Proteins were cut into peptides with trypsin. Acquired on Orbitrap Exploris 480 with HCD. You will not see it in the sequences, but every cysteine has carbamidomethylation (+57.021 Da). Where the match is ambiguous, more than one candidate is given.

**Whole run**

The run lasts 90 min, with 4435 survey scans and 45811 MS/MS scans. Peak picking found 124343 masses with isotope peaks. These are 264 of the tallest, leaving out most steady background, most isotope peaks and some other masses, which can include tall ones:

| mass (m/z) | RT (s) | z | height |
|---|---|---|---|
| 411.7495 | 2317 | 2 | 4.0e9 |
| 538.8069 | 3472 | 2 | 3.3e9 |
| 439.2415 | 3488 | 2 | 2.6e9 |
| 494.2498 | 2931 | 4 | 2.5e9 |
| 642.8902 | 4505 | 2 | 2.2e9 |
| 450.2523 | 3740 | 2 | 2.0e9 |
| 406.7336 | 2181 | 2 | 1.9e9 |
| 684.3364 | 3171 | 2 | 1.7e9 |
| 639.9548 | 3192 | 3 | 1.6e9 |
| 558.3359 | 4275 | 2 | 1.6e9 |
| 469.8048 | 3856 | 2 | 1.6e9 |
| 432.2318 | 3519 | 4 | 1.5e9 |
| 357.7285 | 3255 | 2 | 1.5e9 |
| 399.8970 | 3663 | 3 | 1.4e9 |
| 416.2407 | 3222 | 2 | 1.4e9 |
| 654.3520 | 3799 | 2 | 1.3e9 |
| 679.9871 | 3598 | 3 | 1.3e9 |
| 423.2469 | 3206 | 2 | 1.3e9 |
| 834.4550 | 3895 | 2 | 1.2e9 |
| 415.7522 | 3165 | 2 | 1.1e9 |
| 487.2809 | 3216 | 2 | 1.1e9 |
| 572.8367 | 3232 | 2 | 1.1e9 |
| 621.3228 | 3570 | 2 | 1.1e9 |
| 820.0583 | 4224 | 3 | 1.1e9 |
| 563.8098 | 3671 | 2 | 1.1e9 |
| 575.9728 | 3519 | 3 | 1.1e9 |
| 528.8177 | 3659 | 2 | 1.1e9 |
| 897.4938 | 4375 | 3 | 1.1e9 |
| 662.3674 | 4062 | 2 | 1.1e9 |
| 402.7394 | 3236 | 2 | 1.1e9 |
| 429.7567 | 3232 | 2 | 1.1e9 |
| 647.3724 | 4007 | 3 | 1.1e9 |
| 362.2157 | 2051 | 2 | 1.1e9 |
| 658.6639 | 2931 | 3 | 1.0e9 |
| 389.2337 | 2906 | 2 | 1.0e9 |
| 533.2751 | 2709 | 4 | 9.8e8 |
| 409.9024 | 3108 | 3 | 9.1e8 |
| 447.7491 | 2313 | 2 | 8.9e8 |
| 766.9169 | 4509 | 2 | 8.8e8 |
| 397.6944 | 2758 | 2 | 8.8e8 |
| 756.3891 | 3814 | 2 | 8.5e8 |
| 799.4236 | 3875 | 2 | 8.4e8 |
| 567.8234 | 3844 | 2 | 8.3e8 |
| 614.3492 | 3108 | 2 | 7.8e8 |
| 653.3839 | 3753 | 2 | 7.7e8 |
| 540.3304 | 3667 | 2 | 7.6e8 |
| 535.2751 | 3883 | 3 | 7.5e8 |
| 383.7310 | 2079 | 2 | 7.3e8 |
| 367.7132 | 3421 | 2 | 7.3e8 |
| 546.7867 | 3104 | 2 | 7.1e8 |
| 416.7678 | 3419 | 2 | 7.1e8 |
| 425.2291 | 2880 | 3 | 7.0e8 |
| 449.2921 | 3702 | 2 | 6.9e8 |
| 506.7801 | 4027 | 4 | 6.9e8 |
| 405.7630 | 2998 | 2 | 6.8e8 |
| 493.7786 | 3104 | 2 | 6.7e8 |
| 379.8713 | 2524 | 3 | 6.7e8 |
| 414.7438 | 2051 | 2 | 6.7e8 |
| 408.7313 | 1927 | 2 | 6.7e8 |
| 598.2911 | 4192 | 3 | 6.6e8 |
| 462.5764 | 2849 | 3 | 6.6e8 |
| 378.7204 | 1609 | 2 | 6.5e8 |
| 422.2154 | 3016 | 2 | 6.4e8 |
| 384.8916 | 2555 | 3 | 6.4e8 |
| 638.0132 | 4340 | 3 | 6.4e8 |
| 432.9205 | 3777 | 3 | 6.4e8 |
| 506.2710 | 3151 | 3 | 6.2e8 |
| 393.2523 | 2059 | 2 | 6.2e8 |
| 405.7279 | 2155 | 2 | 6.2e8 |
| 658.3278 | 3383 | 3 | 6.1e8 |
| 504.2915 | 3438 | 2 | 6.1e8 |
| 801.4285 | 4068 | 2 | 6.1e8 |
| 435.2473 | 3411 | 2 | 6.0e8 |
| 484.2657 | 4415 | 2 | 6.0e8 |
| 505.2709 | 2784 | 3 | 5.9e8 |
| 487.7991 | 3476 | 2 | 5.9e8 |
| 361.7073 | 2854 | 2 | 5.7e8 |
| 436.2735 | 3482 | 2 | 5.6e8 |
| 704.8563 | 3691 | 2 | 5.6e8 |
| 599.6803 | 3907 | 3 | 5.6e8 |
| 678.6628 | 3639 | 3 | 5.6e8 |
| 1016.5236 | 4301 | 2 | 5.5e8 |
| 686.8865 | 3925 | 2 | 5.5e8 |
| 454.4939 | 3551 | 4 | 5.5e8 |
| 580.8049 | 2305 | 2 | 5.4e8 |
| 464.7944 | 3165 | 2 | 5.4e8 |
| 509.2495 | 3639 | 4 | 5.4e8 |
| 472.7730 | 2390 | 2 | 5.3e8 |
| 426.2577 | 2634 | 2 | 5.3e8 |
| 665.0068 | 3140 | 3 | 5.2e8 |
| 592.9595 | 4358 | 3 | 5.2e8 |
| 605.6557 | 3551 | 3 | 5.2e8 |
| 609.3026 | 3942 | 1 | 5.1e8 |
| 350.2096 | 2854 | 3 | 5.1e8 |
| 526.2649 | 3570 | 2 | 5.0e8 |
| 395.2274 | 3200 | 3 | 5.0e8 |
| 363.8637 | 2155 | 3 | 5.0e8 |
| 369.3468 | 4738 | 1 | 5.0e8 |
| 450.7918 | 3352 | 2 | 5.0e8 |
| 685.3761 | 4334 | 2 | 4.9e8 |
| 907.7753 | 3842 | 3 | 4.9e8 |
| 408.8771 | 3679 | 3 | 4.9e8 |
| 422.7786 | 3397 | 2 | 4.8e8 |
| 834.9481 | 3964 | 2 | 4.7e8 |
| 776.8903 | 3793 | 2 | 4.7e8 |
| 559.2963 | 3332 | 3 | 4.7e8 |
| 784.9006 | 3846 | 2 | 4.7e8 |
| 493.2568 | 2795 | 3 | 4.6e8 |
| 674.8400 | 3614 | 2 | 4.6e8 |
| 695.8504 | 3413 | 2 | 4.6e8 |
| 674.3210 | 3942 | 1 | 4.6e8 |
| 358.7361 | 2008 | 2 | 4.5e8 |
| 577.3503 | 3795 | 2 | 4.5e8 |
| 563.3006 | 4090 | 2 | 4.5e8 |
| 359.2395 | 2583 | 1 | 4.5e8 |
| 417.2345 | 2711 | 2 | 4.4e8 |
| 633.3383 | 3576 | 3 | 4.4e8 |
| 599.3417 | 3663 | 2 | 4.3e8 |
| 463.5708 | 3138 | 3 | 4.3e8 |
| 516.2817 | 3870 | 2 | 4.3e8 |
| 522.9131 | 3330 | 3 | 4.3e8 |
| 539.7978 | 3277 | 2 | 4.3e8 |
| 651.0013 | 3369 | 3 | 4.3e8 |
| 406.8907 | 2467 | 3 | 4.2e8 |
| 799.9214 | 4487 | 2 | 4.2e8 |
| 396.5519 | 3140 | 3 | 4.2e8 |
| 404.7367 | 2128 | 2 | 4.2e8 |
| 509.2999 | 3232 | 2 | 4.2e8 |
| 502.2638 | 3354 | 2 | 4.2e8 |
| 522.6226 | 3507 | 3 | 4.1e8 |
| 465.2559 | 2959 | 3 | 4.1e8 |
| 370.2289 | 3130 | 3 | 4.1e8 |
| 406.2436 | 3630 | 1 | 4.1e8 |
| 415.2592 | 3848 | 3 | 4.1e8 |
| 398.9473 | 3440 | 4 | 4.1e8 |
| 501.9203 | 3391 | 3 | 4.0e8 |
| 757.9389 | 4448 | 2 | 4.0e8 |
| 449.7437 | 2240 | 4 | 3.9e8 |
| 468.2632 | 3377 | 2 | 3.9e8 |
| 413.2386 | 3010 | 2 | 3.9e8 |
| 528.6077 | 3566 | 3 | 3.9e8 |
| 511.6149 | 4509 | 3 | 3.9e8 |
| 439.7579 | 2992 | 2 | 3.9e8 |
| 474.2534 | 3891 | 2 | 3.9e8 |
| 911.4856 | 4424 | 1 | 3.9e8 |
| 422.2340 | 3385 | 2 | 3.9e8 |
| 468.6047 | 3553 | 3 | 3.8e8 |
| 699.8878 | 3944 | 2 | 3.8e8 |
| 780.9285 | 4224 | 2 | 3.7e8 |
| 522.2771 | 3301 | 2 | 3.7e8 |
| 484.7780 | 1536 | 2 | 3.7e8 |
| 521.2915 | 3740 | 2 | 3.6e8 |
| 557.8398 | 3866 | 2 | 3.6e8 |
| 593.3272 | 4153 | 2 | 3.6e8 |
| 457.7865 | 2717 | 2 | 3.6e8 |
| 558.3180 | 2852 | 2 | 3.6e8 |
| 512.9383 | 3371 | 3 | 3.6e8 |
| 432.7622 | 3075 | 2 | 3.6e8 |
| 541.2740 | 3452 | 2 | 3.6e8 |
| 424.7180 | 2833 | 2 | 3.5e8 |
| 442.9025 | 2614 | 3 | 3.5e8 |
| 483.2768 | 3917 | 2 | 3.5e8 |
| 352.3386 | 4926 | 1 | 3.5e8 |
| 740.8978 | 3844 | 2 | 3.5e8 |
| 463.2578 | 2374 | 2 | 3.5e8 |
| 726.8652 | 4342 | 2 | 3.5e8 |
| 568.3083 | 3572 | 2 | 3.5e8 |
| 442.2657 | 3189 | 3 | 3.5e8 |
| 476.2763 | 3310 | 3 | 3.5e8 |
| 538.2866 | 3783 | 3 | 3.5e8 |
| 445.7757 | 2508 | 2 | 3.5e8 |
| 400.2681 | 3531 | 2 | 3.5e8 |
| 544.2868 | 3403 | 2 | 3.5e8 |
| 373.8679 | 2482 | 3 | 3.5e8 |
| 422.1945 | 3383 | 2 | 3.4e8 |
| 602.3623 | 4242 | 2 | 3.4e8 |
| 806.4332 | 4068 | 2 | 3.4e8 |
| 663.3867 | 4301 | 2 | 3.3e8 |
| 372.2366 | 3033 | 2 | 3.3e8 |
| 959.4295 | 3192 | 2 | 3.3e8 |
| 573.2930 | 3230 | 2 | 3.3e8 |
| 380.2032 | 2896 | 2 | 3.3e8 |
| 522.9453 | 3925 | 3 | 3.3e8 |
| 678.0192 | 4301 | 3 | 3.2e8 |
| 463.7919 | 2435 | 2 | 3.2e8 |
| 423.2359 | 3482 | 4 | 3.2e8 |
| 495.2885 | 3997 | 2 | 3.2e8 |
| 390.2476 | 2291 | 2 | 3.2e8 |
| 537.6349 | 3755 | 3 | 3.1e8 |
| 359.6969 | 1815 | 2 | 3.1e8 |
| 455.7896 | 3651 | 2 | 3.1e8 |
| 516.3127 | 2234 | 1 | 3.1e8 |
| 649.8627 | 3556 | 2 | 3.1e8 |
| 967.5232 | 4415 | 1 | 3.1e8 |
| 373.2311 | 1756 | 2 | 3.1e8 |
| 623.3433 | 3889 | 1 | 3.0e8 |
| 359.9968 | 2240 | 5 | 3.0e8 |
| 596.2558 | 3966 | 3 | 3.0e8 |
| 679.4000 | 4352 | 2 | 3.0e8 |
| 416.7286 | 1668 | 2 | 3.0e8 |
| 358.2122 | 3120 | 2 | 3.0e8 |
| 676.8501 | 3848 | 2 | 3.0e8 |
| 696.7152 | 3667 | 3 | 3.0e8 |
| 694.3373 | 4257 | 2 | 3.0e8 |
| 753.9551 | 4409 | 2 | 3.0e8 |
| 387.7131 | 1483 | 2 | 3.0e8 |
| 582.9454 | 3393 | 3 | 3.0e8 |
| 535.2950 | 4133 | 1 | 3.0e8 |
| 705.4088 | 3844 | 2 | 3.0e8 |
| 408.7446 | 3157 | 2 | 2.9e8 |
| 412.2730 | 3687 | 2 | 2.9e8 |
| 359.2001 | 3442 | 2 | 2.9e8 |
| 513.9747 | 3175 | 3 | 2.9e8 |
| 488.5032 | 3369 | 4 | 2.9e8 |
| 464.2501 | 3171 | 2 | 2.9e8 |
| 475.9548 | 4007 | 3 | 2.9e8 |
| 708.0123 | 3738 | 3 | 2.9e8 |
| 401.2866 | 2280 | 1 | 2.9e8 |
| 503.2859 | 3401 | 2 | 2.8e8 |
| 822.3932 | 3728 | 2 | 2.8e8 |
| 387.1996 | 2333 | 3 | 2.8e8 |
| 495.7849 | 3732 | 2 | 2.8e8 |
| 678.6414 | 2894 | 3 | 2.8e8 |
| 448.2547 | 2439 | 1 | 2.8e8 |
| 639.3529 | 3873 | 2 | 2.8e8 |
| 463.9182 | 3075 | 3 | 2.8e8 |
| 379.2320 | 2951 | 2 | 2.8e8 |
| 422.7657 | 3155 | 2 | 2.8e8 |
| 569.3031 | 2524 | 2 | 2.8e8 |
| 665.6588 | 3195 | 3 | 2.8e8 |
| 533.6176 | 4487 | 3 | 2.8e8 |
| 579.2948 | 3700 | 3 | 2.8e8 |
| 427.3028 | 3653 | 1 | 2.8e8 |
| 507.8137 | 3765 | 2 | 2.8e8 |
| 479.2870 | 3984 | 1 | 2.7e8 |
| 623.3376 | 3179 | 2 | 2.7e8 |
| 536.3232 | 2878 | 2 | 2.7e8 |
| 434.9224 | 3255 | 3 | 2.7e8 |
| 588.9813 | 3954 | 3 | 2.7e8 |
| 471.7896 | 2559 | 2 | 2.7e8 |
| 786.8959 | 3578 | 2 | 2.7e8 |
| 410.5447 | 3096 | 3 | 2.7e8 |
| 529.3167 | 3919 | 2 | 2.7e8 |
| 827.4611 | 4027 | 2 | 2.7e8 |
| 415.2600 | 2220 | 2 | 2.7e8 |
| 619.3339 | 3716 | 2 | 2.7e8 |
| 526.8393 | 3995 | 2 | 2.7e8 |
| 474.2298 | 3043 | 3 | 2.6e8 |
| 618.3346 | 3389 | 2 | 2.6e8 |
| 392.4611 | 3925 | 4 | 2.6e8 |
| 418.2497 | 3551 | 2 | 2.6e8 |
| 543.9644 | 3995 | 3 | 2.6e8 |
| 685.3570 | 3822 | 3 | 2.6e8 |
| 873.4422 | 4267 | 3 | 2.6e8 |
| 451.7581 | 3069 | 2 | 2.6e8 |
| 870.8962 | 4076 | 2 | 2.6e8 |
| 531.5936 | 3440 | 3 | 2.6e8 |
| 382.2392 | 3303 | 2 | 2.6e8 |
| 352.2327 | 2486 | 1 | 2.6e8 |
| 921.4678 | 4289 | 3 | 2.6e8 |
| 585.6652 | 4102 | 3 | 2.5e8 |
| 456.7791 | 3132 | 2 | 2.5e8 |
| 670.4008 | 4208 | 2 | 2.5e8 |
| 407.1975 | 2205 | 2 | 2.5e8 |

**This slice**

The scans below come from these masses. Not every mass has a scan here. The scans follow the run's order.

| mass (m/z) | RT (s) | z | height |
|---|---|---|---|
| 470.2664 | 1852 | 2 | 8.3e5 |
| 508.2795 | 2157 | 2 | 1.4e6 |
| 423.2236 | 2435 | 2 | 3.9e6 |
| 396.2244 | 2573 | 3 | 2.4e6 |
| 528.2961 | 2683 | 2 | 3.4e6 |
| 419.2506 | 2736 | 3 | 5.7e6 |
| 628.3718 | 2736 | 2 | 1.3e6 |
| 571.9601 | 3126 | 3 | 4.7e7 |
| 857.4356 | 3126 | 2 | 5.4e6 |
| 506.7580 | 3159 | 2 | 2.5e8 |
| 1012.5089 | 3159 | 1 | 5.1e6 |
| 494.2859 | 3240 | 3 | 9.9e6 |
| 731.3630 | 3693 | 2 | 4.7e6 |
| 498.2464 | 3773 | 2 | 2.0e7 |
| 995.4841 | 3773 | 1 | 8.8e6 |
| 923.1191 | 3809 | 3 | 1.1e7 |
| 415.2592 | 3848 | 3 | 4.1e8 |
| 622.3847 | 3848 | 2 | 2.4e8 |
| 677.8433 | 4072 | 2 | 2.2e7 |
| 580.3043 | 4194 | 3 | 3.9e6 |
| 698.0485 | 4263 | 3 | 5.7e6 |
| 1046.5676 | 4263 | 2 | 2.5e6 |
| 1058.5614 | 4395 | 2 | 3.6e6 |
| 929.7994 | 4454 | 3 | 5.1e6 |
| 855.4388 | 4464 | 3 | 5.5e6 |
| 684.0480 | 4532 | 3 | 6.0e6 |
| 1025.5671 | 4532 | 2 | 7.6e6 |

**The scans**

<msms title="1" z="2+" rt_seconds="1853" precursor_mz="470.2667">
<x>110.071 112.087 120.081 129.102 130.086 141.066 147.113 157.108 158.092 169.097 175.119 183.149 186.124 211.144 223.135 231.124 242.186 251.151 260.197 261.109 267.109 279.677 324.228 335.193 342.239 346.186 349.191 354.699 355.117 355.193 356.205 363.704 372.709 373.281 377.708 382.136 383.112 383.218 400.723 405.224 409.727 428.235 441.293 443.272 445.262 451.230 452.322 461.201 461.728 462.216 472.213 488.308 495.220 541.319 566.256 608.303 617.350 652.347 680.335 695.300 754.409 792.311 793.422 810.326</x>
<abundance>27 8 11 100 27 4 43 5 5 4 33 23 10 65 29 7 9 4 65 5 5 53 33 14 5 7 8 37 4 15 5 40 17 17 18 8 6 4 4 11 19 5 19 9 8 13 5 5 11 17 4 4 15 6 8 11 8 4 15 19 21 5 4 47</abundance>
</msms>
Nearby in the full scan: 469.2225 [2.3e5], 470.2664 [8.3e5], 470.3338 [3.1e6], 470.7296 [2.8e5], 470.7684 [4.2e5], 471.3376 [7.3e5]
Potential peptides:
  GKHEDLIK - confident
Peak assignments:
110.071	imm H
129.102	y1-H2O
130.086	y1-NH3
147.113	y1
169.097	b2-NH3
186.124	b2
242.186	y2-H2O
260.197	y2
373.281	y3
377.708	y6²⁺
382.136	internal HED
488.308	y4
495.220	internal HEDL
617.350	y5
680.335	b6
754.409	y6
793.422	b7

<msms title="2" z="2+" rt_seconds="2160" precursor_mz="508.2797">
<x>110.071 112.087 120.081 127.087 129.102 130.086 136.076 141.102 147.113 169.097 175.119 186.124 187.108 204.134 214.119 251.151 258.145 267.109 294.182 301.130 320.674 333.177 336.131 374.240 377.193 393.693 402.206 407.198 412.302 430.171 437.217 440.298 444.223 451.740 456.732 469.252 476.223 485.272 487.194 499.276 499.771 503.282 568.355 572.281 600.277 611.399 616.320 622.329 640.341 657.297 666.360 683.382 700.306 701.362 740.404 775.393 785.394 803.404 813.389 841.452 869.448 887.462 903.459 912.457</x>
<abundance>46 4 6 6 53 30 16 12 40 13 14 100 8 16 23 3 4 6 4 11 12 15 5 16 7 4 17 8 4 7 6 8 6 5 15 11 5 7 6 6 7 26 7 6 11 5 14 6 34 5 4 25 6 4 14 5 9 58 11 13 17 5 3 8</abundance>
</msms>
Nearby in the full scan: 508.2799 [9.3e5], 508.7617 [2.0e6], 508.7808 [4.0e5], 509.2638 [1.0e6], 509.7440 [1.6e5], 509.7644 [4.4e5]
Potential peptides:
  RLGIQDGEK - confident
Peak assignments:
112.087	imm R-NH3
129.102	y1-H2O
130.086	y1-NH3
147.113	y1
258.145	y2-H2O
333.177	y3
412.302	a4
440.298	b4
499.276	p-H2O²⁺
499.771	p-NH3²⁺
568.355	b5
666.360	b6-NH3
683.382	b6
740.404	b7
841.452	a8
869.448	b8
Likely interfering peptide: NVYHEGLGK [z=2] - y2 204.134, b2 214.119, y4 374.240, y5 503.282, y6 640.341, b6 700.306, y7 803.404, b7 813.389

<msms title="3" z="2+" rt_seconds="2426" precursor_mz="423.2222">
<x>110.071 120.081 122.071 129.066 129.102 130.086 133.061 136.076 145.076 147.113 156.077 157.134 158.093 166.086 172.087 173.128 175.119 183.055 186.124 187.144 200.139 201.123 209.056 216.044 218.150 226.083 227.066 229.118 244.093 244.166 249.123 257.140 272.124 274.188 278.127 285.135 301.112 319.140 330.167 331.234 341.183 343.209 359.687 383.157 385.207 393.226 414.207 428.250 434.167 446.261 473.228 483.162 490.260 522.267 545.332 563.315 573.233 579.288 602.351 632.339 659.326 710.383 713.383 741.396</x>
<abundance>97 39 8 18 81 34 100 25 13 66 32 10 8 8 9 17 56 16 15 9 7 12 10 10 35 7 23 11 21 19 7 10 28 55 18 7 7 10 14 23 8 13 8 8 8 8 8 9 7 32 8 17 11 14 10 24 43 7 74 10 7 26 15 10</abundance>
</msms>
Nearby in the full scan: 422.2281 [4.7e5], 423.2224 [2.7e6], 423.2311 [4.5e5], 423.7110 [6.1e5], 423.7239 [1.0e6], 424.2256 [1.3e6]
Potential peptides:
  DQGVDLAK - confident
Peak assignments:
129.102	y1-H2O
130.086	y1-NH3
147.113	y1
200.139	y2-H2O
201.123	y2-NH3
218.150	y2
226.083	b2-H2O
227.066	b2-NH3
244.093	b2
272.124	internal GVD
301.112	b3
331.234	y3
383.157	b4-NH3
385.207	internal GVDL
428.250	y4-H2O
446.261	y4
545.332	y5
602.351	y6
713.383	y7-NH3

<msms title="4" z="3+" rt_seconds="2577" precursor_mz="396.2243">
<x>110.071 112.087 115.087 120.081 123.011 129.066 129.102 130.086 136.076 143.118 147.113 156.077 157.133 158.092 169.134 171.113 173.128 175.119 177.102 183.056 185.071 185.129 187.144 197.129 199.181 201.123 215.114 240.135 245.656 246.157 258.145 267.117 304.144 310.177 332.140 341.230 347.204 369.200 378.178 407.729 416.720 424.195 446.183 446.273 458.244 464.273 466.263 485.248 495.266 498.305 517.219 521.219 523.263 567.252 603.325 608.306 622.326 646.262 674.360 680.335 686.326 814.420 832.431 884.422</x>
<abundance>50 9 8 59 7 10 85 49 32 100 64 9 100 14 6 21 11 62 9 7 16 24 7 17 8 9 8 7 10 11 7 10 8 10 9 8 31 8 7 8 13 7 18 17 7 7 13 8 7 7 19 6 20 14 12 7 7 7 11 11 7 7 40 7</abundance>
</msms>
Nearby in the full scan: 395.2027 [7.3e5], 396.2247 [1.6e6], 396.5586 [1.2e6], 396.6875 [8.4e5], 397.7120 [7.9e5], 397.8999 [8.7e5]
Potential peptides:
  AIAVGTAHGVYK - confident
Peak assignments:
110.071	imm H
129.102	y1-H2O
130.086	y1-NH3
136.076	imm Y
147.113	y1
157.133	a2
185.129	b2
240.135	internal VGT-H2O
258.145	internal VGT
310.177	y2
416.720	y8²⁺
466.263	y4
603.325	y5
674.360	y6
814.420	y8-H2O
832.431	y8

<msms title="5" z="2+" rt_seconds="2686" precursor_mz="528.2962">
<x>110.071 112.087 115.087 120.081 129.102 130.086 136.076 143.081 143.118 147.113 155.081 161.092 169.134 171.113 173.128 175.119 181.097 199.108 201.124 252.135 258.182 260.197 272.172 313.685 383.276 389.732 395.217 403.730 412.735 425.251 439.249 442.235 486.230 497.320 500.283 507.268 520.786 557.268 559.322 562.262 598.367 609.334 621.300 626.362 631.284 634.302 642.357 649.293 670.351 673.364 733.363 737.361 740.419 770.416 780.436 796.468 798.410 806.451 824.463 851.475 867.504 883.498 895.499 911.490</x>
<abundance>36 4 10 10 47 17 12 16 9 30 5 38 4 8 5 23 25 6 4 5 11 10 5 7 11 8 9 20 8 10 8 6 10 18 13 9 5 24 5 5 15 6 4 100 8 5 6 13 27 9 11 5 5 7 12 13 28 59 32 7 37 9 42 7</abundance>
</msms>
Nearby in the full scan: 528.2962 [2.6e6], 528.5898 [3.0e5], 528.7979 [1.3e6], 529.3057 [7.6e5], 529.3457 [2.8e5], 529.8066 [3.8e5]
Potential peptides:
  RIINEPTAAA - confident
Peak assignments:
112.087	imm R-NH3
143.081	y2-H2O
161.092	y2
313.685	b5²⁺
383.276	b3
403.730	b7-H2O²⁺
412.735	b7²⁺
439.249	b8-H2O²⁺
497.320	b4
598.367	a5
609.334	b5-NH3
626.362	b5
796.468	a7
806.451	b7-H2O
824.463	b7
867.504	a8
895.499	b8

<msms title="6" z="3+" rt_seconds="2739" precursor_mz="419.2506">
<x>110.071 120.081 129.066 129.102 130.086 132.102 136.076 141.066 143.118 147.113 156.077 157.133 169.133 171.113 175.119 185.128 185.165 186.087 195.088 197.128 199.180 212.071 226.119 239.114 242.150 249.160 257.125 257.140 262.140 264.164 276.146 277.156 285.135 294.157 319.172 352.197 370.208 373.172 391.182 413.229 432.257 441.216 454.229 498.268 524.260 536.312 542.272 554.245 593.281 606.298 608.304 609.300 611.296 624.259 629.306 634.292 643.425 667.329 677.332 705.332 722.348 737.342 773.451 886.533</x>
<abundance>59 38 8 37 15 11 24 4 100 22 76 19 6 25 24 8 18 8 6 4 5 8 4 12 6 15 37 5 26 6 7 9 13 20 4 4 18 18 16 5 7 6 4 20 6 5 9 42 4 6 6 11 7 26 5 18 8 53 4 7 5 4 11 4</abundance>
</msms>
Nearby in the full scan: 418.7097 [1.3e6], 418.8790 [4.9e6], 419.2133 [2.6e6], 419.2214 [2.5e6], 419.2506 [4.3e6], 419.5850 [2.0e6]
Potential peptides:
  LAGGALEQIQKK - fairly confident
Peak assignments:
129.102	y1-H2O
130.086	y1-NH3
147.113	y1
157.133	a2
185.128	b2
242.150	b3
352.197	b5-H2O
370.208	b5
536.312	y10²⁺
773.451	y6
886.533	y7

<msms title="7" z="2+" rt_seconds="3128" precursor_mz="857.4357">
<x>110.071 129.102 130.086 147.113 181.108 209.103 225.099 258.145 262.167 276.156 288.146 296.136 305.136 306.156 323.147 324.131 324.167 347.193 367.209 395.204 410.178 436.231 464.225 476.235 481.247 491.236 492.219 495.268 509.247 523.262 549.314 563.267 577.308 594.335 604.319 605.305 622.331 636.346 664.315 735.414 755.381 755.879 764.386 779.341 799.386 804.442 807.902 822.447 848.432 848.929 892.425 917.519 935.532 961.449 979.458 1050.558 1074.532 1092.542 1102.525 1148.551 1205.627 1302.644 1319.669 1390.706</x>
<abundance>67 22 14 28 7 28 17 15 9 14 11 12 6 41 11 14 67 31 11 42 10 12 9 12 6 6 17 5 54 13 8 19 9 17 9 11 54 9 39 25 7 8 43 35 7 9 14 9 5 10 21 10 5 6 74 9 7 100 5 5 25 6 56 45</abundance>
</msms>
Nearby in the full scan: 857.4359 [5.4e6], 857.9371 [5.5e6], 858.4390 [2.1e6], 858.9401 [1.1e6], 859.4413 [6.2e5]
Potential peptides:
  VSHANILSIDTSEAEK - confident
Peak assignments:
110.071	imm H
129.102	y1-H2O
130.086	y1-NH3
147.113	y1
181.108	internal HA-CO
209.103	internal HA
225.099	internal SH
258.145	y2-H2O
276.156	y2
296.136	internal SHA
306.156	b3-H2O
323.147	internal HAN
324.167	b3
347.193	y3
367.209	a4
395.204	b4
410.178	internal SHAN
436.231	internal HANI
476.235	y4
491.236	b5-H2O
492.219	b5-NH3
509.247	b5
563.267	y5
594.335	a6
604.319	b6-H2O
605.305	b6-NH3
622.331	b6
664.315	y6
735.414	b7
755.381	y14-H2O²⁺
755.879	y14-NH3²⁺
764.386	y14²⁺
779.341	y7
799.386	y15-NH3²⁺
804.442	b8-H2O
807.902	y15²⁺
822.447	b8
848.432	p-H2O²⁺
848.929	p-NH3²⁺
892.425	y8
917.519	b9-H2O
935.532	b9
961.449	y9-H2O
979.458	y9
1050.558	b10
1074.532	y10-H2O
1092.542	y10
1205.627	y11
1302.644	y12-NH3
1319.669	y12
1390.706	y13

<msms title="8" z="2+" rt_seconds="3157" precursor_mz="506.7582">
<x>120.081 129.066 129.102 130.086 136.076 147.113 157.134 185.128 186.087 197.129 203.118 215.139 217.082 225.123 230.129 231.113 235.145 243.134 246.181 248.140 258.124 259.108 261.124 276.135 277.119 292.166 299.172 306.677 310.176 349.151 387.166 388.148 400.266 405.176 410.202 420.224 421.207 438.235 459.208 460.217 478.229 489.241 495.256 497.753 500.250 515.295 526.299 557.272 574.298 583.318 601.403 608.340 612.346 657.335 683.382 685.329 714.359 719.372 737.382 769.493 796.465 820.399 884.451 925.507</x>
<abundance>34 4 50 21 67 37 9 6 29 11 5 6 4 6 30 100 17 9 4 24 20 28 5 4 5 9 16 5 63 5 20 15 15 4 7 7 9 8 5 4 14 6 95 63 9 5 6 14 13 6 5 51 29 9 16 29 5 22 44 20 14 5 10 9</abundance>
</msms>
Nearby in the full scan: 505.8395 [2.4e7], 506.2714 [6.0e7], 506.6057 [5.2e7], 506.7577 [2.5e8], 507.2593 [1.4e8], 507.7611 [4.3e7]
Potential peptides:
  QFELGQYK - confident
Peak assignments:
120.081	imm F
129.102	y1-H2O
130.086	y1-NH3
136.076	imm Y
147.113	y1
186.087	internal GQ
215.139	internal EL-CO
225.123	internal EL-H2O
243.134	internal EL
248.140	a2
258.124	b2-H2O
259.108	b2-NH3
276.135	b2
277.119	internal FE
292.166	y2-H2O
299.172	internal LGQ
310.176	y2
349.151	internal GQY
387.166	b3-H2O
388.148	b3-NH3
405.176	b3
420.224	y3-H2O
421.207	y3-NH3
438.235	y3
478.229	y4-NH3
495.256	y4
497.753	p-H2O²⁺
500.250	b4-H2O
557.272	b5-H2O
608.340	y5
685.329	b6-H2O
719.372	y6-H2O
737.382	y6
884.451	y7
Likely interfering peptide: VYTDLELAPDKPR [z=3] - y3 400.266, y4 515.295, y5 612.346, y6 683.382, y7 796.465, y8 925.507

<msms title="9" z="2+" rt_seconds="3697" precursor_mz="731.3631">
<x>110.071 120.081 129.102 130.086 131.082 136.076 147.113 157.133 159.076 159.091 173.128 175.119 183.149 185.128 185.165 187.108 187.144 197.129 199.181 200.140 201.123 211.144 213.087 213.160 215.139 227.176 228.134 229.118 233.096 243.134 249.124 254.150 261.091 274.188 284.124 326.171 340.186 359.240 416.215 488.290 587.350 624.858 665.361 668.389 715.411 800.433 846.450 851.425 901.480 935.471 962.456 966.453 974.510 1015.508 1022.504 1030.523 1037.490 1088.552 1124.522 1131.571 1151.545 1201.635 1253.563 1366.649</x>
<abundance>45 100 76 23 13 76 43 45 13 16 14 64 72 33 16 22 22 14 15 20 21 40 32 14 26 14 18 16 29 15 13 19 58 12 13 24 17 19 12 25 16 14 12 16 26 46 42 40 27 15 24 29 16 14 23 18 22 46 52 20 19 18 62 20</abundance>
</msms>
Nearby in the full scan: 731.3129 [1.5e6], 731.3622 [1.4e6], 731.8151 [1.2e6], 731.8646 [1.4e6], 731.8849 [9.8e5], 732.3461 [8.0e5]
Potential peptides:
  MEINQMQLDALR - confident
Peak assignments:
175.119	y1
233.096	a2
261.091	b2
359.240	y3
587.350	y5
715.411	y6
846.450	y7
974.510	y8
1088.552	y9
1201.635	y10

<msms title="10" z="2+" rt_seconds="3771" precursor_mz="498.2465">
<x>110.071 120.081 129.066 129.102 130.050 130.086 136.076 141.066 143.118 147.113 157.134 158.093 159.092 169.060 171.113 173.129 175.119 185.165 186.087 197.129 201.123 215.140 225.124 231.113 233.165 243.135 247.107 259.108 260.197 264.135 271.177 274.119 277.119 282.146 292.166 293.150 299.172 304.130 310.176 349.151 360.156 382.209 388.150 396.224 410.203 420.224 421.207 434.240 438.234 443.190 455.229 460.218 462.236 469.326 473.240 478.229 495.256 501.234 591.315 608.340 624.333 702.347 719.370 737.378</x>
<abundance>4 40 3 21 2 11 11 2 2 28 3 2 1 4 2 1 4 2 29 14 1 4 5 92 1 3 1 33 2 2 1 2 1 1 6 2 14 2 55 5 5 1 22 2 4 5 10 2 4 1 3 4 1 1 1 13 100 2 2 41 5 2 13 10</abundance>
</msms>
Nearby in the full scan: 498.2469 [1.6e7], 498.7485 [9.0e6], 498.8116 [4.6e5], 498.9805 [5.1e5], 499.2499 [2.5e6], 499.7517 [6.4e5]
Compared with scan 8, the neutral mass is about 17.02 Da lighter. Recurring here: that scan's y1, y2, y3, y4, y5 and y6. Moved by the same mass: scan 8's b2 to 259.108, b3 to 388.150.
Potential peptides:
  (pyro)-QFELGQYK - confident
Peak assignments:
120.081	imm F
129.102	y1-H2O
130.086	y1-NH3
136.076	imm Y
143.118	internal LG-CO
147.113	y1
158.093	internal GQ-CO
171.113	internal LG
186.087	internal GQ
215.140	internal EL-CO
225.124	internal EL-H2O
231.113	a2
243.135	internal EL
259.108	b2
277.119	internal FE
292.166	y2-H2O
293.150	y2-NH3
299.172	internal LGQ
310.176	y2
349.151	internal GQY
360.156	a3
388.150	b3
420.224	y3-H2O
421.207	y3-NH3
438.234	y3
462.236	internal LGQY
473.240	a4
478.229	y4-NH3
495.256	y4
501.234	b4
591.315	y5-NH3
608.340	y5
719.370	y6-H2O
737.378	y6

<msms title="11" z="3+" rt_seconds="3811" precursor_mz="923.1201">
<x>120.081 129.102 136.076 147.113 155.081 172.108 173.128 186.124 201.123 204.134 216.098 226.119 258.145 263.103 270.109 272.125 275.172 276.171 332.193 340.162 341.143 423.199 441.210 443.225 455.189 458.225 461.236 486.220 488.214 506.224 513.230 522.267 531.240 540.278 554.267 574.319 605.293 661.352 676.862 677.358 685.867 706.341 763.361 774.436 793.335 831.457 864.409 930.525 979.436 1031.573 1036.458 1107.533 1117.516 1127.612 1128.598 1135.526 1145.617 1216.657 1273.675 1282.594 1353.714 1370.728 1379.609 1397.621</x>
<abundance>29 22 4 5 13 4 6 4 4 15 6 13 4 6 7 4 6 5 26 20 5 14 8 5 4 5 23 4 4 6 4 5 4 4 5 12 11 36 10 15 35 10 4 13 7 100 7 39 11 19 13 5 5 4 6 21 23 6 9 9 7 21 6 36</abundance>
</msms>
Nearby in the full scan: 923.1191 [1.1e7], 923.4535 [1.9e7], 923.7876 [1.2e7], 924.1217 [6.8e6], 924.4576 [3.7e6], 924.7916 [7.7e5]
Potential peptides:
  FKDDVTGTDGVFDPGANTVGLSIEGAGK - confident
Peak assignments:
120.081	imm F
129.102	y1-H2O
147.113	y1
155.081	internal PG
173.128	internal VT-CO
186.124	y2-H2O
201.123	internal VT
204.134	y2
216.098	internal NT
226.119	internal PGA
258.145	y3-NH3
263.103	internal FD
270.109	internal DPG
272.125	internal DGV
275.172	y3
276.171	b2
332.193	y4
340.162	internal PGAN
341.143	internal DPGA
441.210	internal PGANT
443.225	y5-H2O
458.225	internal KDDV
461.236	y5
488.214	b4-H2O
506.224	b4
540.278	internal PGANTV
574.319	y6
605.293	b5
661.352	y7
676.862	y15-H2O²⁺
677.358	y15-NH3²⁺
685.867	y15²⁺
706.341	b6
763.361	b7
774.436	y8
831.457	y9
864.409	b8
930.525	y10
979.436	b9
1031.573	y11
1036.458	b10
1107.533	a11
1117.516	b11-H2O
1127.612	y12-H2O
1128.598	y12-NH3
1135.526	b11
1145.617	y12
1216.657	y13
1273.675	y14
1282.594	b12
1370.728	y15
1379.609	b13-H2O
1397.621	b13

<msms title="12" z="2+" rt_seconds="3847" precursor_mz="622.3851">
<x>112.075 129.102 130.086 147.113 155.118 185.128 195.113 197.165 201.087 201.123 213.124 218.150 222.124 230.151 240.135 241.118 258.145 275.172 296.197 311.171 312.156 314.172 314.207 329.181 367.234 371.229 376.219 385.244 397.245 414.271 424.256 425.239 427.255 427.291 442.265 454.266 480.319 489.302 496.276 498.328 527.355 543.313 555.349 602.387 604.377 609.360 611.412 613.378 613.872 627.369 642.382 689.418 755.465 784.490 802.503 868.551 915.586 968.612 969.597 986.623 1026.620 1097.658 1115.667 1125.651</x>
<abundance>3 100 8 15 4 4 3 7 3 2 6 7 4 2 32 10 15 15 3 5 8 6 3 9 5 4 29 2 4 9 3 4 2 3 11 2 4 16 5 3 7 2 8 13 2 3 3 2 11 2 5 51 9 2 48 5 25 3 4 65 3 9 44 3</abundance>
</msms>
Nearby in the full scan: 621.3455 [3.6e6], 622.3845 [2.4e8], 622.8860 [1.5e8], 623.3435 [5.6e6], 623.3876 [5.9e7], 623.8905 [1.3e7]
Potential peptides:
  KEALLSLLTGAK - confident
Peak assignments:
129.102	y1-H2O
130.086	y1-NH3
147.113	y1
185.128	internal AL
201.087	internal EA
201.123	y2-NH3
218.150	y2
230.151	a2
240.135	b2-H2O
241.118	b2-NH3
258.145	b2
275.172	y3
296.197	internal LLS-H2O
311.171	b3-H2O
312.156	b3-NH3
314.172	internal EAL
314.207	internal LLS
329.181	b3
376.219	y4
385.244	internal ALLS
414.271	a4
424.256	b4-H2O
425.239	b4-NH3
427.255	internal EALL
427.291	internal LLSL
442.265	b4
489.302	y5
527.355	a5
555.349	b5
602.387	y6
613.378	p-H2O²⁺
613.872	p-NH3²⁺
642.382	b6
689.418	y7
755.465	b7
784.490	y8-H2O
802.503	y8
868.551	b8
915.586	y9
968.612	y10-H2O
969.597	b9
986.623	y10
1026.620	b10
1097.658	b11
1115.667	y11

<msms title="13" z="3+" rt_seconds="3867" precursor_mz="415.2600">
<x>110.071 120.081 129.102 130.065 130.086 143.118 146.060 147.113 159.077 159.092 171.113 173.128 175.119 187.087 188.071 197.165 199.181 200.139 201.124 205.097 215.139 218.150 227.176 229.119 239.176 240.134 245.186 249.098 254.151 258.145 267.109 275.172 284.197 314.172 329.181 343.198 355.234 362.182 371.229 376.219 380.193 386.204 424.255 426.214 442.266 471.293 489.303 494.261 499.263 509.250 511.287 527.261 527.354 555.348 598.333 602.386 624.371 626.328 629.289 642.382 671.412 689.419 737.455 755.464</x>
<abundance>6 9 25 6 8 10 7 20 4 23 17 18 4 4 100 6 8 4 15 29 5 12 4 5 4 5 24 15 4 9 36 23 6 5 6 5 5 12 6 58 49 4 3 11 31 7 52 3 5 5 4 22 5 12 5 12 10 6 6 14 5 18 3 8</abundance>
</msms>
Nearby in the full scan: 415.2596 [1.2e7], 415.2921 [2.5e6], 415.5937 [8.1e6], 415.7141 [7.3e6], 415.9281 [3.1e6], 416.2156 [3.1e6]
Same neutral mass as scan 12, in a different charge state and at about the same time. The peaks in common include that scan's b7, y1, y2, y3, y4, y5, y6 and y7.
Potential peptides:
  KEALLSLLTGAK - confident
Peak assignments:
129.102	y1-H2O
130.086	y1-NH3
147.113	y1
200.139	y2-H2O
201.124	y2-NH3
218.150	y2
240.134	b2-H2O
258.145	b2
275.172	y3
314.172	internal EAL
329.181	b3
343.198	internal LTGA
376.219	y4
424.255	b4-H2O
442.266	b4
471.293	y5-H2O
489.303	y5
527.354	a5
555.348	b5
602.386	y6
624.371	b6-H2O
642.382	b6
671.412	y7-H2O
689.419	y7
737.455	b7-H2O
755.464	b7

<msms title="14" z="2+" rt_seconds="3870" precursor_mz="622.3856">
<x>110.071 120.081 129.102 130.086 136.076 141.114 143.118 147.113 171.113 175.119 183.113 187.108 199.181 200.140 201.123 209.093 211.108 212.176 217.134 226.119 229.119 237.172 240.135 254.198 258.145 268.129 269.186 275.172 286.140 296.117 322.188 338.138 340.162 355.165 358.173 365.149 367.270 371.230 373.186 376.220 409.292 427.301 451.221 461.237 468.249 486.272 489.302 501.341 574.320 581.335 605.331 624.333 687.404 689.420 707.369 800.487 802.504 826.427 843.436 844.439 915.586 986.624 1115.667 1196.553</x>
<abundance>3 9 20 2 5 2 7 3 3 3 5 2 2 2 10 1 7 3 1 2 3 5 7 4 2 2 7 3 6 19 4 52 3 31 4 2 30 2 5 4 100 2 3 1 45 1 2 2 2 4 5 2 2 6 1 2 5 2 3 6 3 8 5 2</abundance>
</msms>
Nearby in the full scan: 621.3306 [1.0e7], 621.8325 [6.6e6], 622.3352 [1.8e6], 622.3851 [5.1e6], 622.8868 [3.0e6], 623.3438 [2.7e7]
Same precursor as scan 12 and at about the same time. Recurring here: scan 12's y3, y4, y5, y7, y8, y9, y10 and y11.
Potential peptides:
  KEALLSLLTGAK - fairly confident
Peak assignments:
129.102	y1-H2O
130.086	y1-NH3
147.113	y1
200.140	y2-H2O
201.123	y2-NH3
240.135	b2-H2O
258.145	b2
275.172	y3
376.220	y4
489.302	y5
689.420	y7
802.504	y8
915.586	y9
986.624	y10
1115.667	y11

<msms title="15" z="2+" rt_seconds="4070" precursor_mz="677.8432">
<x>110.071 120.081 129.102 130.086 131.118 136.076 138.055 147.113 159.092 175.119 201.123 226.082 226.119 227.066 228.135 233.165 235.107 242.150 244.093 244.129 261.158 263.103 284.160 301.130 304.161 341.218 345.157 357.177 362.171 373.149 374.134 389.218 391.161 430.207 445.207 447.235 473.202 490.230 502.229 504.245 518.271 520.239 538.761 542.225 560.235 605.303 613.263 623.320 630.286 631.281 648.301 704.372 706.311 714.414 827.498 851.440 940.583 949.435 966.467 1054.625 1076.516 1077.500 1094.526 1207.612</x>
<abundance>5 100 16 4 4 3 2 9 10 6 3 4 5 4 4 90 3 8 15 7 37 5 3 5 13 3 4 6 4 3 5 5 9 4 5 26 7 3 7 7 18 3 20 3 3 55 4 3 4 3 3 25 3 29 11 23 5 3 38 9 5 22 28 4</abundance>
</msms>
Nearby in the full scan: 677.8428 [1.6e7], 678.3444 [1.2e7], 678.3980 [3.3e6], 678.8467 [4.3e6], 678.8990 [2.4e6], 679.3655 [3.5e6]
Potential peptides:
  FLQDFVSAWNK - confident
Peak assignments:
120.081	imm F
129.102	y1-H2O
130.086	y1-NH3
147.113	y1
159.092	imm W
233.165	a2
235.107	internal DF-CO
242.150	internal LQ
244.093	internal QD
244.129	y2-NH3
261.158	b2
263.103	internal DF
301.130	internal WN
345.157	internal SAW
357.177	internal LQD
362.171	internal DFV
389.218	b3
391.161	internal QDF
430.207	y3-NH3
447.235	y3
490.230	internal QDFV
504.245	b4
518.271	y4
538.761	y9-H2O²⁺
605.303	y5
704.372	y6
851.440	y7
949.435	y8-NH3
966.467	y8
1076.516	b9-H2O
1077.500	b9-NH3
1094.526	b9
1207.612	y10

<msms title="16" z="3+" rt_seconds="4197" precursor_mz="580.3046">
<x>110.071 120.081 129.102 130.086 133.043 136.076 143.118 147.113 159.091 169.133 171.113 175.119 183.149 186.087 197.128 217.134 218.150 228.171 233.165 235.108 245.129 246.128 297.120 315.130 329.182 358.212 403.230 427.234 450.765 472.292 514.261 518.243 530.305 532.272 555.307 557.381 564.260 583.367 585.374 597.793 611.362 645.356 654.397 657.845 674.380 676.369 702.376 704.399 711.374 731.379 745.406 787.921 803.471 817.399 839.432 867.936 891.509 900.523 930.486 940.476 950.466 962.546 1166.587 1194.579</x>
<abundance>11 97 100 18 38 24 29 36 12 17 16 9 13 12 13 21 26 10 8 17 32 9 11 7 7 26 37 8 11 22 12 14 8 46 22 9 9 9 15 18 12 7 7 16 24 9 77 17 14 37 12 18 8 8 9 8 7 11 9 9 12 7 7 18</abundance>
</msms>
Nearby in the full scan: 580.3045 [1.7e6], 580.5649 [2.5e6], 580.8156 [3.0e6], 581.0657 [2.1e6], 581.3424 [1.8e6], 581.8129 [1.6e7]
Potential peptides:
  MRIPGFPTYTEWLK - fairly confident
Peak assignments:
120.081	imm F
129.102	y1-H2O
130.086	y1-NH3
136.076	imm Y
147.113	y1
159.091	imm W
532.272	b9²⁺
555.307	b5
674.380	a6
676.369	y5
702.376	b6
839.432	y6
940.476	y7
1166.587	y9-H2O

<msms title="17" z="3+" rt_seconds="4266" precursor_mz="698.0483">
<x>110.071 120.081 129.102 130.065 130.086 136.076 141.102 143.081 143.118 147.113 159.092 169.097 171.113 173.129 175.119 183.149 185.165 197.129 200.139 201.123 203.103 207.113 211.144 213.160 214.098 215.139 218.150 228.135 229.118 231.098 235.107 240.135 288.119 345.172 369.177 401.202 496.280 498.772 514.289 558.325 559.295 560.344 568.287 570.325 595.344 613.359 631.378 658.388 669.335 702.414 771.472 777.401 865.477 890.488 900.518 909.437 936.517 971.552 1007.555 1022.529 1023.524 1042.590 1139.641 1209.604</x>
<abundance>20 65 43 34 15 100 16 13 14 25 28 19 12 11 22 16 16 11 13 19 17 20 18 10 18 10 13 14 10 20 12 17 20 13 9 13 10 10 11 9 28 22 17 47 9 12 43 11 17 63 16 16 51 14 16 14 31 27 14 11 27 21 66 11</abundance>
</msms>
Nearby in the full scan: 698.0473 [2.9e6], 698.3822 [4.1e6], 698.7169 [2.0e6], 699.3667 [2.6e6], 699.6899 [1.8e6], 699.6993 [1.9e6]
Potential peptides:
  TEGLLVGISSGAAAYAATQIAK - confident
Peak assignments:
129.102	y1-H2O
130.086	y1-NH3
136.076	imm Y
147.113	y1
200.139	y2-H2O
201.123	y2-NH3
203.103	a2
218.150	y2
231.098	b2
288.119	b3
401.202	b4
496.280	b5-H2O
514.289	b5
560.344	y5
595.344	b6-H2O
613.359	b6
631.378	y6
702.414	y7
865.477	y8
936.517	y9
1007.555	y10

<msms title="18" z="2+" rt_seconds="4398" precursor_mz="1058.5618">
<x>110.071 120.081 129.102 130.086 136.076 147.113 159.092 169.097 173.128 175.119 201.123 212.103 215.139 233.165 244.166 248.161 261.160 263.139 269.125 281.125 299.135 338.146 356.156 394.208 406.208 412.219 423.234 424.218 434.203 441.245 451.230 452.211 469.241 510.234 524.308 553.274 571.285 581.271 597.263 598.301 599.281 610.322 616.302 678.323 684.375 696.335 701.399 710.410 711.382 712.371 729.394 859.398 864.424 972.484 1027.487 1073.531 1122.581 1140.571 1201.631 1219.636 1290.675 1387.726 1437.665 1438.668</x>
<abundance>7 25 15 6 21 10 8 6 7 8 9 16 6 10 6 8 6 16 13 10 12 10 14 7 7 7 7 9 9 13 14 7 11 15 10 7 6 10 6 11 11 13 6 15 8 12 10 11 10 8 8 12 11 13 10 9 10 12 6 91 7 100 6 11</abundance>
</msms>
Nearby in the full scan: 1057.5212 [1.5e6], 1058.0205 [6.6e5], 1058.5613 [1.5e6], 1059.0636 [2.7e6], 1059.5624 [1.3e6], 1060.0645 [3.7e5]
Potential peptides:
  FIGPNSLPAPPWESVYLTK - confident
Peak assignments:
120.081	imm F
129.102	y1-H2O
130.086	y1-NH3
136.076	imm Y
147.113	y1
159.092	imm W
169.097	internal PA
173.128	internal SL-CO
201.123	internal SL
212.103	internal PN
215.139	internal LT
233.165	a2
248.161	y2
261.160	b2
263.139	internal VY
269.125	internal GPN
281.125	internal PNS-H2O
299.135	internal PNS
356.156	internal GPNS
412.219	internal PNSL
510.234	internal PPWE
524.308	y4
597.263	internal PPWES
598.301	b6-H2O
599.281	b6-NH3
610.322	y10²⁺
678.323	internal PAPPWE
696.335	internal PPWESV
701.399	a7
710.410	y6
711.382	b7-H2O
712.371	b7-NH3
729.394	b7
1122.581	y9
1201.631	y10-H2O
1219.636	y10
1290.675	y11
1387.726	y12

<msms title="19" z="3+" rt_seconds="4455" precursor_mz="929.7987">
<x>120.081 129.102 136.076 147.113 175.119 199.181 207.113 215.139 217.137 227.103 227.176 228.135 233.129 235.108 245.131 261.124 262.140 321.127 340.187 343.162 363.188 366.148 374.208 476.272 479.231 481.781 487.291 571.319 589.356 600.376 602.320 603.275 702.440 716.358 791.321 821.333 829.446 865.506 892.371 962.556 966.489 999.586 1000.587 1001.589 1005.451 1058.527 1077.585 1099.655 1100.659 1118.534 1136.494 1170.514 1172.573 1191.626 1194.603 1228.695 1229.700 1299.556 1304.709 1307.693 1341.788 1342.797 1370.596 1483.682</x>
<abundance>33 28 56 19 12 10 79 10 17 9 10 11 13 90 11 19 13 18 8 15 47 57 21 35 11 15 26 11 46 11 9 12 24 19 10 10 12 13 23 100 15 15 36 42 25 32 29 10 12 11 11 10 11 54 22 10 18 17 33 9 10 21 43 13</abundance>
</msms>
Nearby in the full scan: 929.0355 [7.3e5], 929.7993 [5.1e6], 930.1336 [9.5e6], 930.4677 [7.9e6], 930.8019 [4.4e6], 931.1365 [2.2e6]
Potential peptides:
  AYMITDTDKMEAILNDPYILITDK - confident
Peak assignments:
129.102	y1-H2O
136.076	imm Y
147.113	y1
199.181	internal IL-CO
207.113	a2
215.139	internal IT
217.137	internal MI-CO
227.176	internal IL
228.135	internal LN
233.129	internal PY-CO
235.108	b2
245.131	internal MI
261.124	internal PY
262.140	y2
343.162	internal LND
363.188	y3
366.148	b3
374.208	internal PYI
476.272	y4
479.231	b4
481.781	y8²⁺
487.291	internal PYIL
589.356	y5
600.376	internal PYILI
702.440	y6
865.506	y7
962.556	y8
1077.585	y9
1170.514	b10
1191.626	y10
1299.556	b11
1304.709	y11
1370.596	b12
1483.682	b13

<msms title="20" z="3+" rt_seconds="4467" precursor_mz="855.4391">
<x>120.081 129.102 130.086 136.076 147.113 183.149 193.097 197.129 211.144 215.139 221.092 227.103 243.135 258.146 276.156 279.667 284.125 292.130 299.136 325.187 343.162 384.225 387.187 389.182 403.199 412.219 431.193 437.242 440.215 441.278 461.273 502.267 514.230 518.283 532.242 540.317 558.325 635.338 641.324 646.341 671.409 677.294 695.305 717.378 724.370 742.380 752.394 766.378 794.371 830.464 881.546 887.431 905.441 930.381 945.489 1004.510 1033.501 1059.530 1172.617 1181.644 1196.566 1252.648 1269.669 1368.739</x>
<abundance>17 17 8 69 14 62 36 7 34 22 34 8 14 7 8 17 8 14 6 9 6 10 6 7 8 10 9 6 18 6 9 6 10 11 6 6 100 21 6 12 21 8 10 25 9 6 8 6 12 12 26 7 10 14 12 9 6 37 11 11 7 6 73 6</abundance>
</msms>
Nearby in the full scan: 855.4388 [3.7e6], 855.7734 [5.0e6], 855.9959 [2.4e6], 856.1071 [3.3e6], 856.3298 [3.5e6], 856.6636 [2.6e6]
Potential peptides:
  GYAPLPEGFTYVPINDLAQLEEK - confident
Peak assignments:
120.081	imm F
129.102	y1-H2O
130.086	y1-NH3
136.076	imm Y
147.113	y1
183.149	internal PL-CO
193.097	a2
197.129	internal VP
211.144	internal PL
215.139	internal LE-CO
221.092	b2
227.103	internal PE
243.135	internal LE
258.146	y2-H2O
276.156	y2
284.125	internal PEG
292.130	b3
325.187	internal PIN
343.162	internal IND
387.187	y3-H2O
389.182	b4
431.193	internal PEGF
437.242	internal PLPE
440.215	internal PIND
502.267	b5
518.283	y4
532.242	internal PEGFT
635.338	y11²⁺
646.341	y5
695.305	internal PEGFTY
717.378	y6
830.464	y7
945.489	y8
1033.501	b10
1059.530	y9
1172.617	y10
1196.566	b11
1252.648	y11-NH3
1269.669	y11
1368.739	y12

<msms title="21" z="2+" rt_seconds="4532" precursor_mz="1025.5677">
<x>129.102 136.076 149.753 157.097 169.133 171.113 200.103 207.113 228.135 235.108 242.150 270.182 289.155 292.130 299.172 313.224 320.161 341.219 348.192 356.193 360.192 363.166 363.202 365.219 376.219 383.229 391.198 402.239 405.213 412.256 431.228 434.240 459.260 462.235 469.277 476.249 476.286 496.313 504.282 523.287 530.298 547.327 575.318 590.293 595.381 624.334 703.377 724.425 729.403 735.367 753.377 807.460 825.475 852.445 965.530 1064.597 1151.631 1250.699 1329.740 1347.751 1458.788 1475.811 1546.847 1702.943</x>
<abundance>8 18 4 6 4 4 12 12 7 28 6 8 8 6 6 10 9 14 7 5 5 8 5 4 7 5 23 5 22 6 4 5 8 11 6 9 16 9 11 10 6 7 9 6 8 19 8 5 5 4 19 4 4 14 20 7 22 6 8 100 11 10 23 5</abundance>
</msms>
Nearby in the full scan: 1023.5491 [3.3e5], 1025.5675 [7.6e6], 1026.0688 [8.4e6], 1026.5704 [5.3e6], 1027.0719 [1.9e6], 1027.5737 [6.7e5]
Potential peptides:
  YAIGVAQPVSVLVETFGTAK - confident
Peak assignments:
129.102	y1-H2O
136.076	imm Y
157.097	internal GV
171.113	internal IG
200.103	internal AQ
207.113	a2
228.135	internal GVA
235.108	b2
242.150	internal AIG
270.182	internal IGV
299.172	internal VAQ
341.219	internal AIGV
348.192	b3
356.193	internal GVAQ
376.219	y4
383.229	internal PVSV
405.213	b4
476.286	a5
496.313	internal PVSVL
504.282	b5
523.287	y5
547.327	a6
575.318	b6
595.381	internal PVSVLV
624.334	y6
703.377	b7
729.403	y14-H2O²⁺
735.367	y7-H2O
753.377	y7
852.445	y8
965.530	y9
1064.597	y10
1151.631	y11
1250.699	y12
1329.740	y13-H2O
1347.751	y13
1458.788	y14-NH3
1475.811	y14
1546.847	y15
1702.943	y17

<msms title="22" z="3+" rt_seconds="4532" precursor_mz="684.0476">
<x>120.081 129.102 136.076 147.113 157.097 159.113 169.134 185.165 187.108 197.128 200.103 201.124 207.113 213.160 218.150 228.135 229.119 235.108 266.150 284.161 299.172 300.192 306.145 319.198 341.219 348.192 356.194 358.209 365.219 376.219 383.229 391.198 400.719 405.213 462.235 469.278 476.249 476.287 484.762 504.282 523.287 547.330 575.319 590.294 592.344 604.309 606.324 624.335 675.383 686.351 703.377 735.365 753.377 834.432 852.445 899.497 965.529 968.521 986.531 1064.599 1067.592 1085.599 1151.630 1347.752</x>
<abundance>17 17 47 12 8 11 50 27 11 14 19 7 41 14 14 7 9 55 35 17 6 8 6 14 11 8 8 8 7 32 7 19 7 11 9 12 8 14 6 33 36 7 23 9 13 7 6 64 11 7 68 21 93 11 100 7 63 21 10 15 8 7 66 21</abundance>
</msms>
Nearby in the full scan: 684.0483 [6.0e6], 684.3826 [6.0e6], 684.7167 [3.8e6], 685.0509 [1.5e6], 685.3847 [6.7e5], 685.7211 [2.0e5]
Same neutral mass as scan 21, in a different charge state and at about the same time. Shared peaks include scan 21's y5, y6, y7, y8, y9, y10, y11 and y13.
Potential peptides:
  YAIGVAQPVSVLVETFGTAK - confident
Peak assignments:
120.081	imm F
129.102	y1-H2O
136.076	imm Y
147.113	y1
157.097	internal GV
159.113	internal VS-CO
169.134	internal PV-CO
185.165	internal VL-CO
187.108	internal VS
197.128	internal PV
200.103	internal AQ
201.124	y2-NH3
207.113	a2
213.160	internal VL
218.150	y2
228.135	internal GVA
229.119	internal VE
235.108	b2
266.150	internal PVS-H2O
284.161	internal PVS
299.172	internal VAQ
300.192	internal SVL
306.145	internal TFG
319.198	y3
341.219	internal AIGV
348.192	b3
356.194	internal GVAQ
358.209	y4-H2O
376.219	y4
383.229	internal PVSV
405.213	b4
476.287	a5
504.282	b5
523.287	y5
575.319	b6
606.324	y6-H2O
624.335	y6
675.383	a7
686.351	b7-NH3
703.377	b7
735.365	y7-H2O
753.377	y7
834.432	y8-H2O
852.445	y8
899.497	b9
965.529	y9
968.521	b10-H2O
986.531	b10
1064.599	y10
1067.592	b11-H2O
1085.599	b11
1151.630	y11
1347.752	y13

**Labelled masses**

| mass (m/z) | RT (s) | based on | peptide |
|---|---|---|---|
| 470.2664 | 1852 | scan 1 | GKHEDLIK |
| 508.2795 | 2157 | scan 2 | RLGIQDGEK |
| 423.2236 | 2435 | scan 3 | DQGVDLAK |
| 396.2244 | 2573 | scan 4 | AIAVGTAHGVYK |
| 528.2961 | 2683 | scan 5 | RIINEPTAAA |
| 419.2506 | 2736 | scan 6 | LAGGALEQIQKK |
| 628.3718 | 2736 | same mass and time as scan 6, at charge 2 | LAGGALEQIQKK |
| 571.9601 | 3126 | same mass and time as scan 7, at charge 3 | VSHANILSIDTSEAEK |
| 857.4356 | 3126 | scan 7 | VSHANILSIDTSEAEK |
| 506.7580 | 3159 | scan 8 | QFELGQYK |
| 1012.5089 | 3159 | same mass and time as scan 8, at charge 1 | QFELGQYK |
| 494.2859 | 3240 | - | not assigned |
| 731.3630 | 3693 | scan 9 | MEINQMQLDALR |
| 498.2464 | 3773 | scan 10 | (pyro)-QFELGQYK |
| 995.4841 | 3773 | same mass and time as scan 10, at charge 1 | (pyro)-QFELGQYK |
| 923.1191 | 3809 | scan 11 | FKDDVTGTDGVFDPGANTVGLSIEGAGK |
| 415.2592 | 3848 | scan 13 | KEALLSLLTGAK |
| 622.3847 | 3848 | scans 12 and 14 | KEALLSLLTGAK |
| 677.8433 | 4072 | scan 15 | FLQDFVSAWNK |
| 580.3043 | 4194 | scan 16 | MRIPGFPTYTEWLK |
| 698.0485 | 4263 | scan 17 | TEGLLVGISSGAAAYAATQIAK |
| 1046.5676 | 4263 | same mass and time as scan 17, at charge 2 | TEGLLVGISSGAAAYAATQIAK |
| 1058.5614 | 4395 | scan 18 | FIGPNSLPAPPWESVYLTK |
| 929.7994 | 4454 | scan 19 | AYMITDTDKMEAILNDPYILITDK |
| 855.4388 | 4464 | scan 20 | GYAPLPEGFTYVPINDLAQLEEK |
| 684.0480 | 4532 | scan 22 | YAIGVAQPVSVLVETFGTAK |
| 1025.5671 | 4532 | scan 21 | YAIGVAQPVSVLVETFGTAK |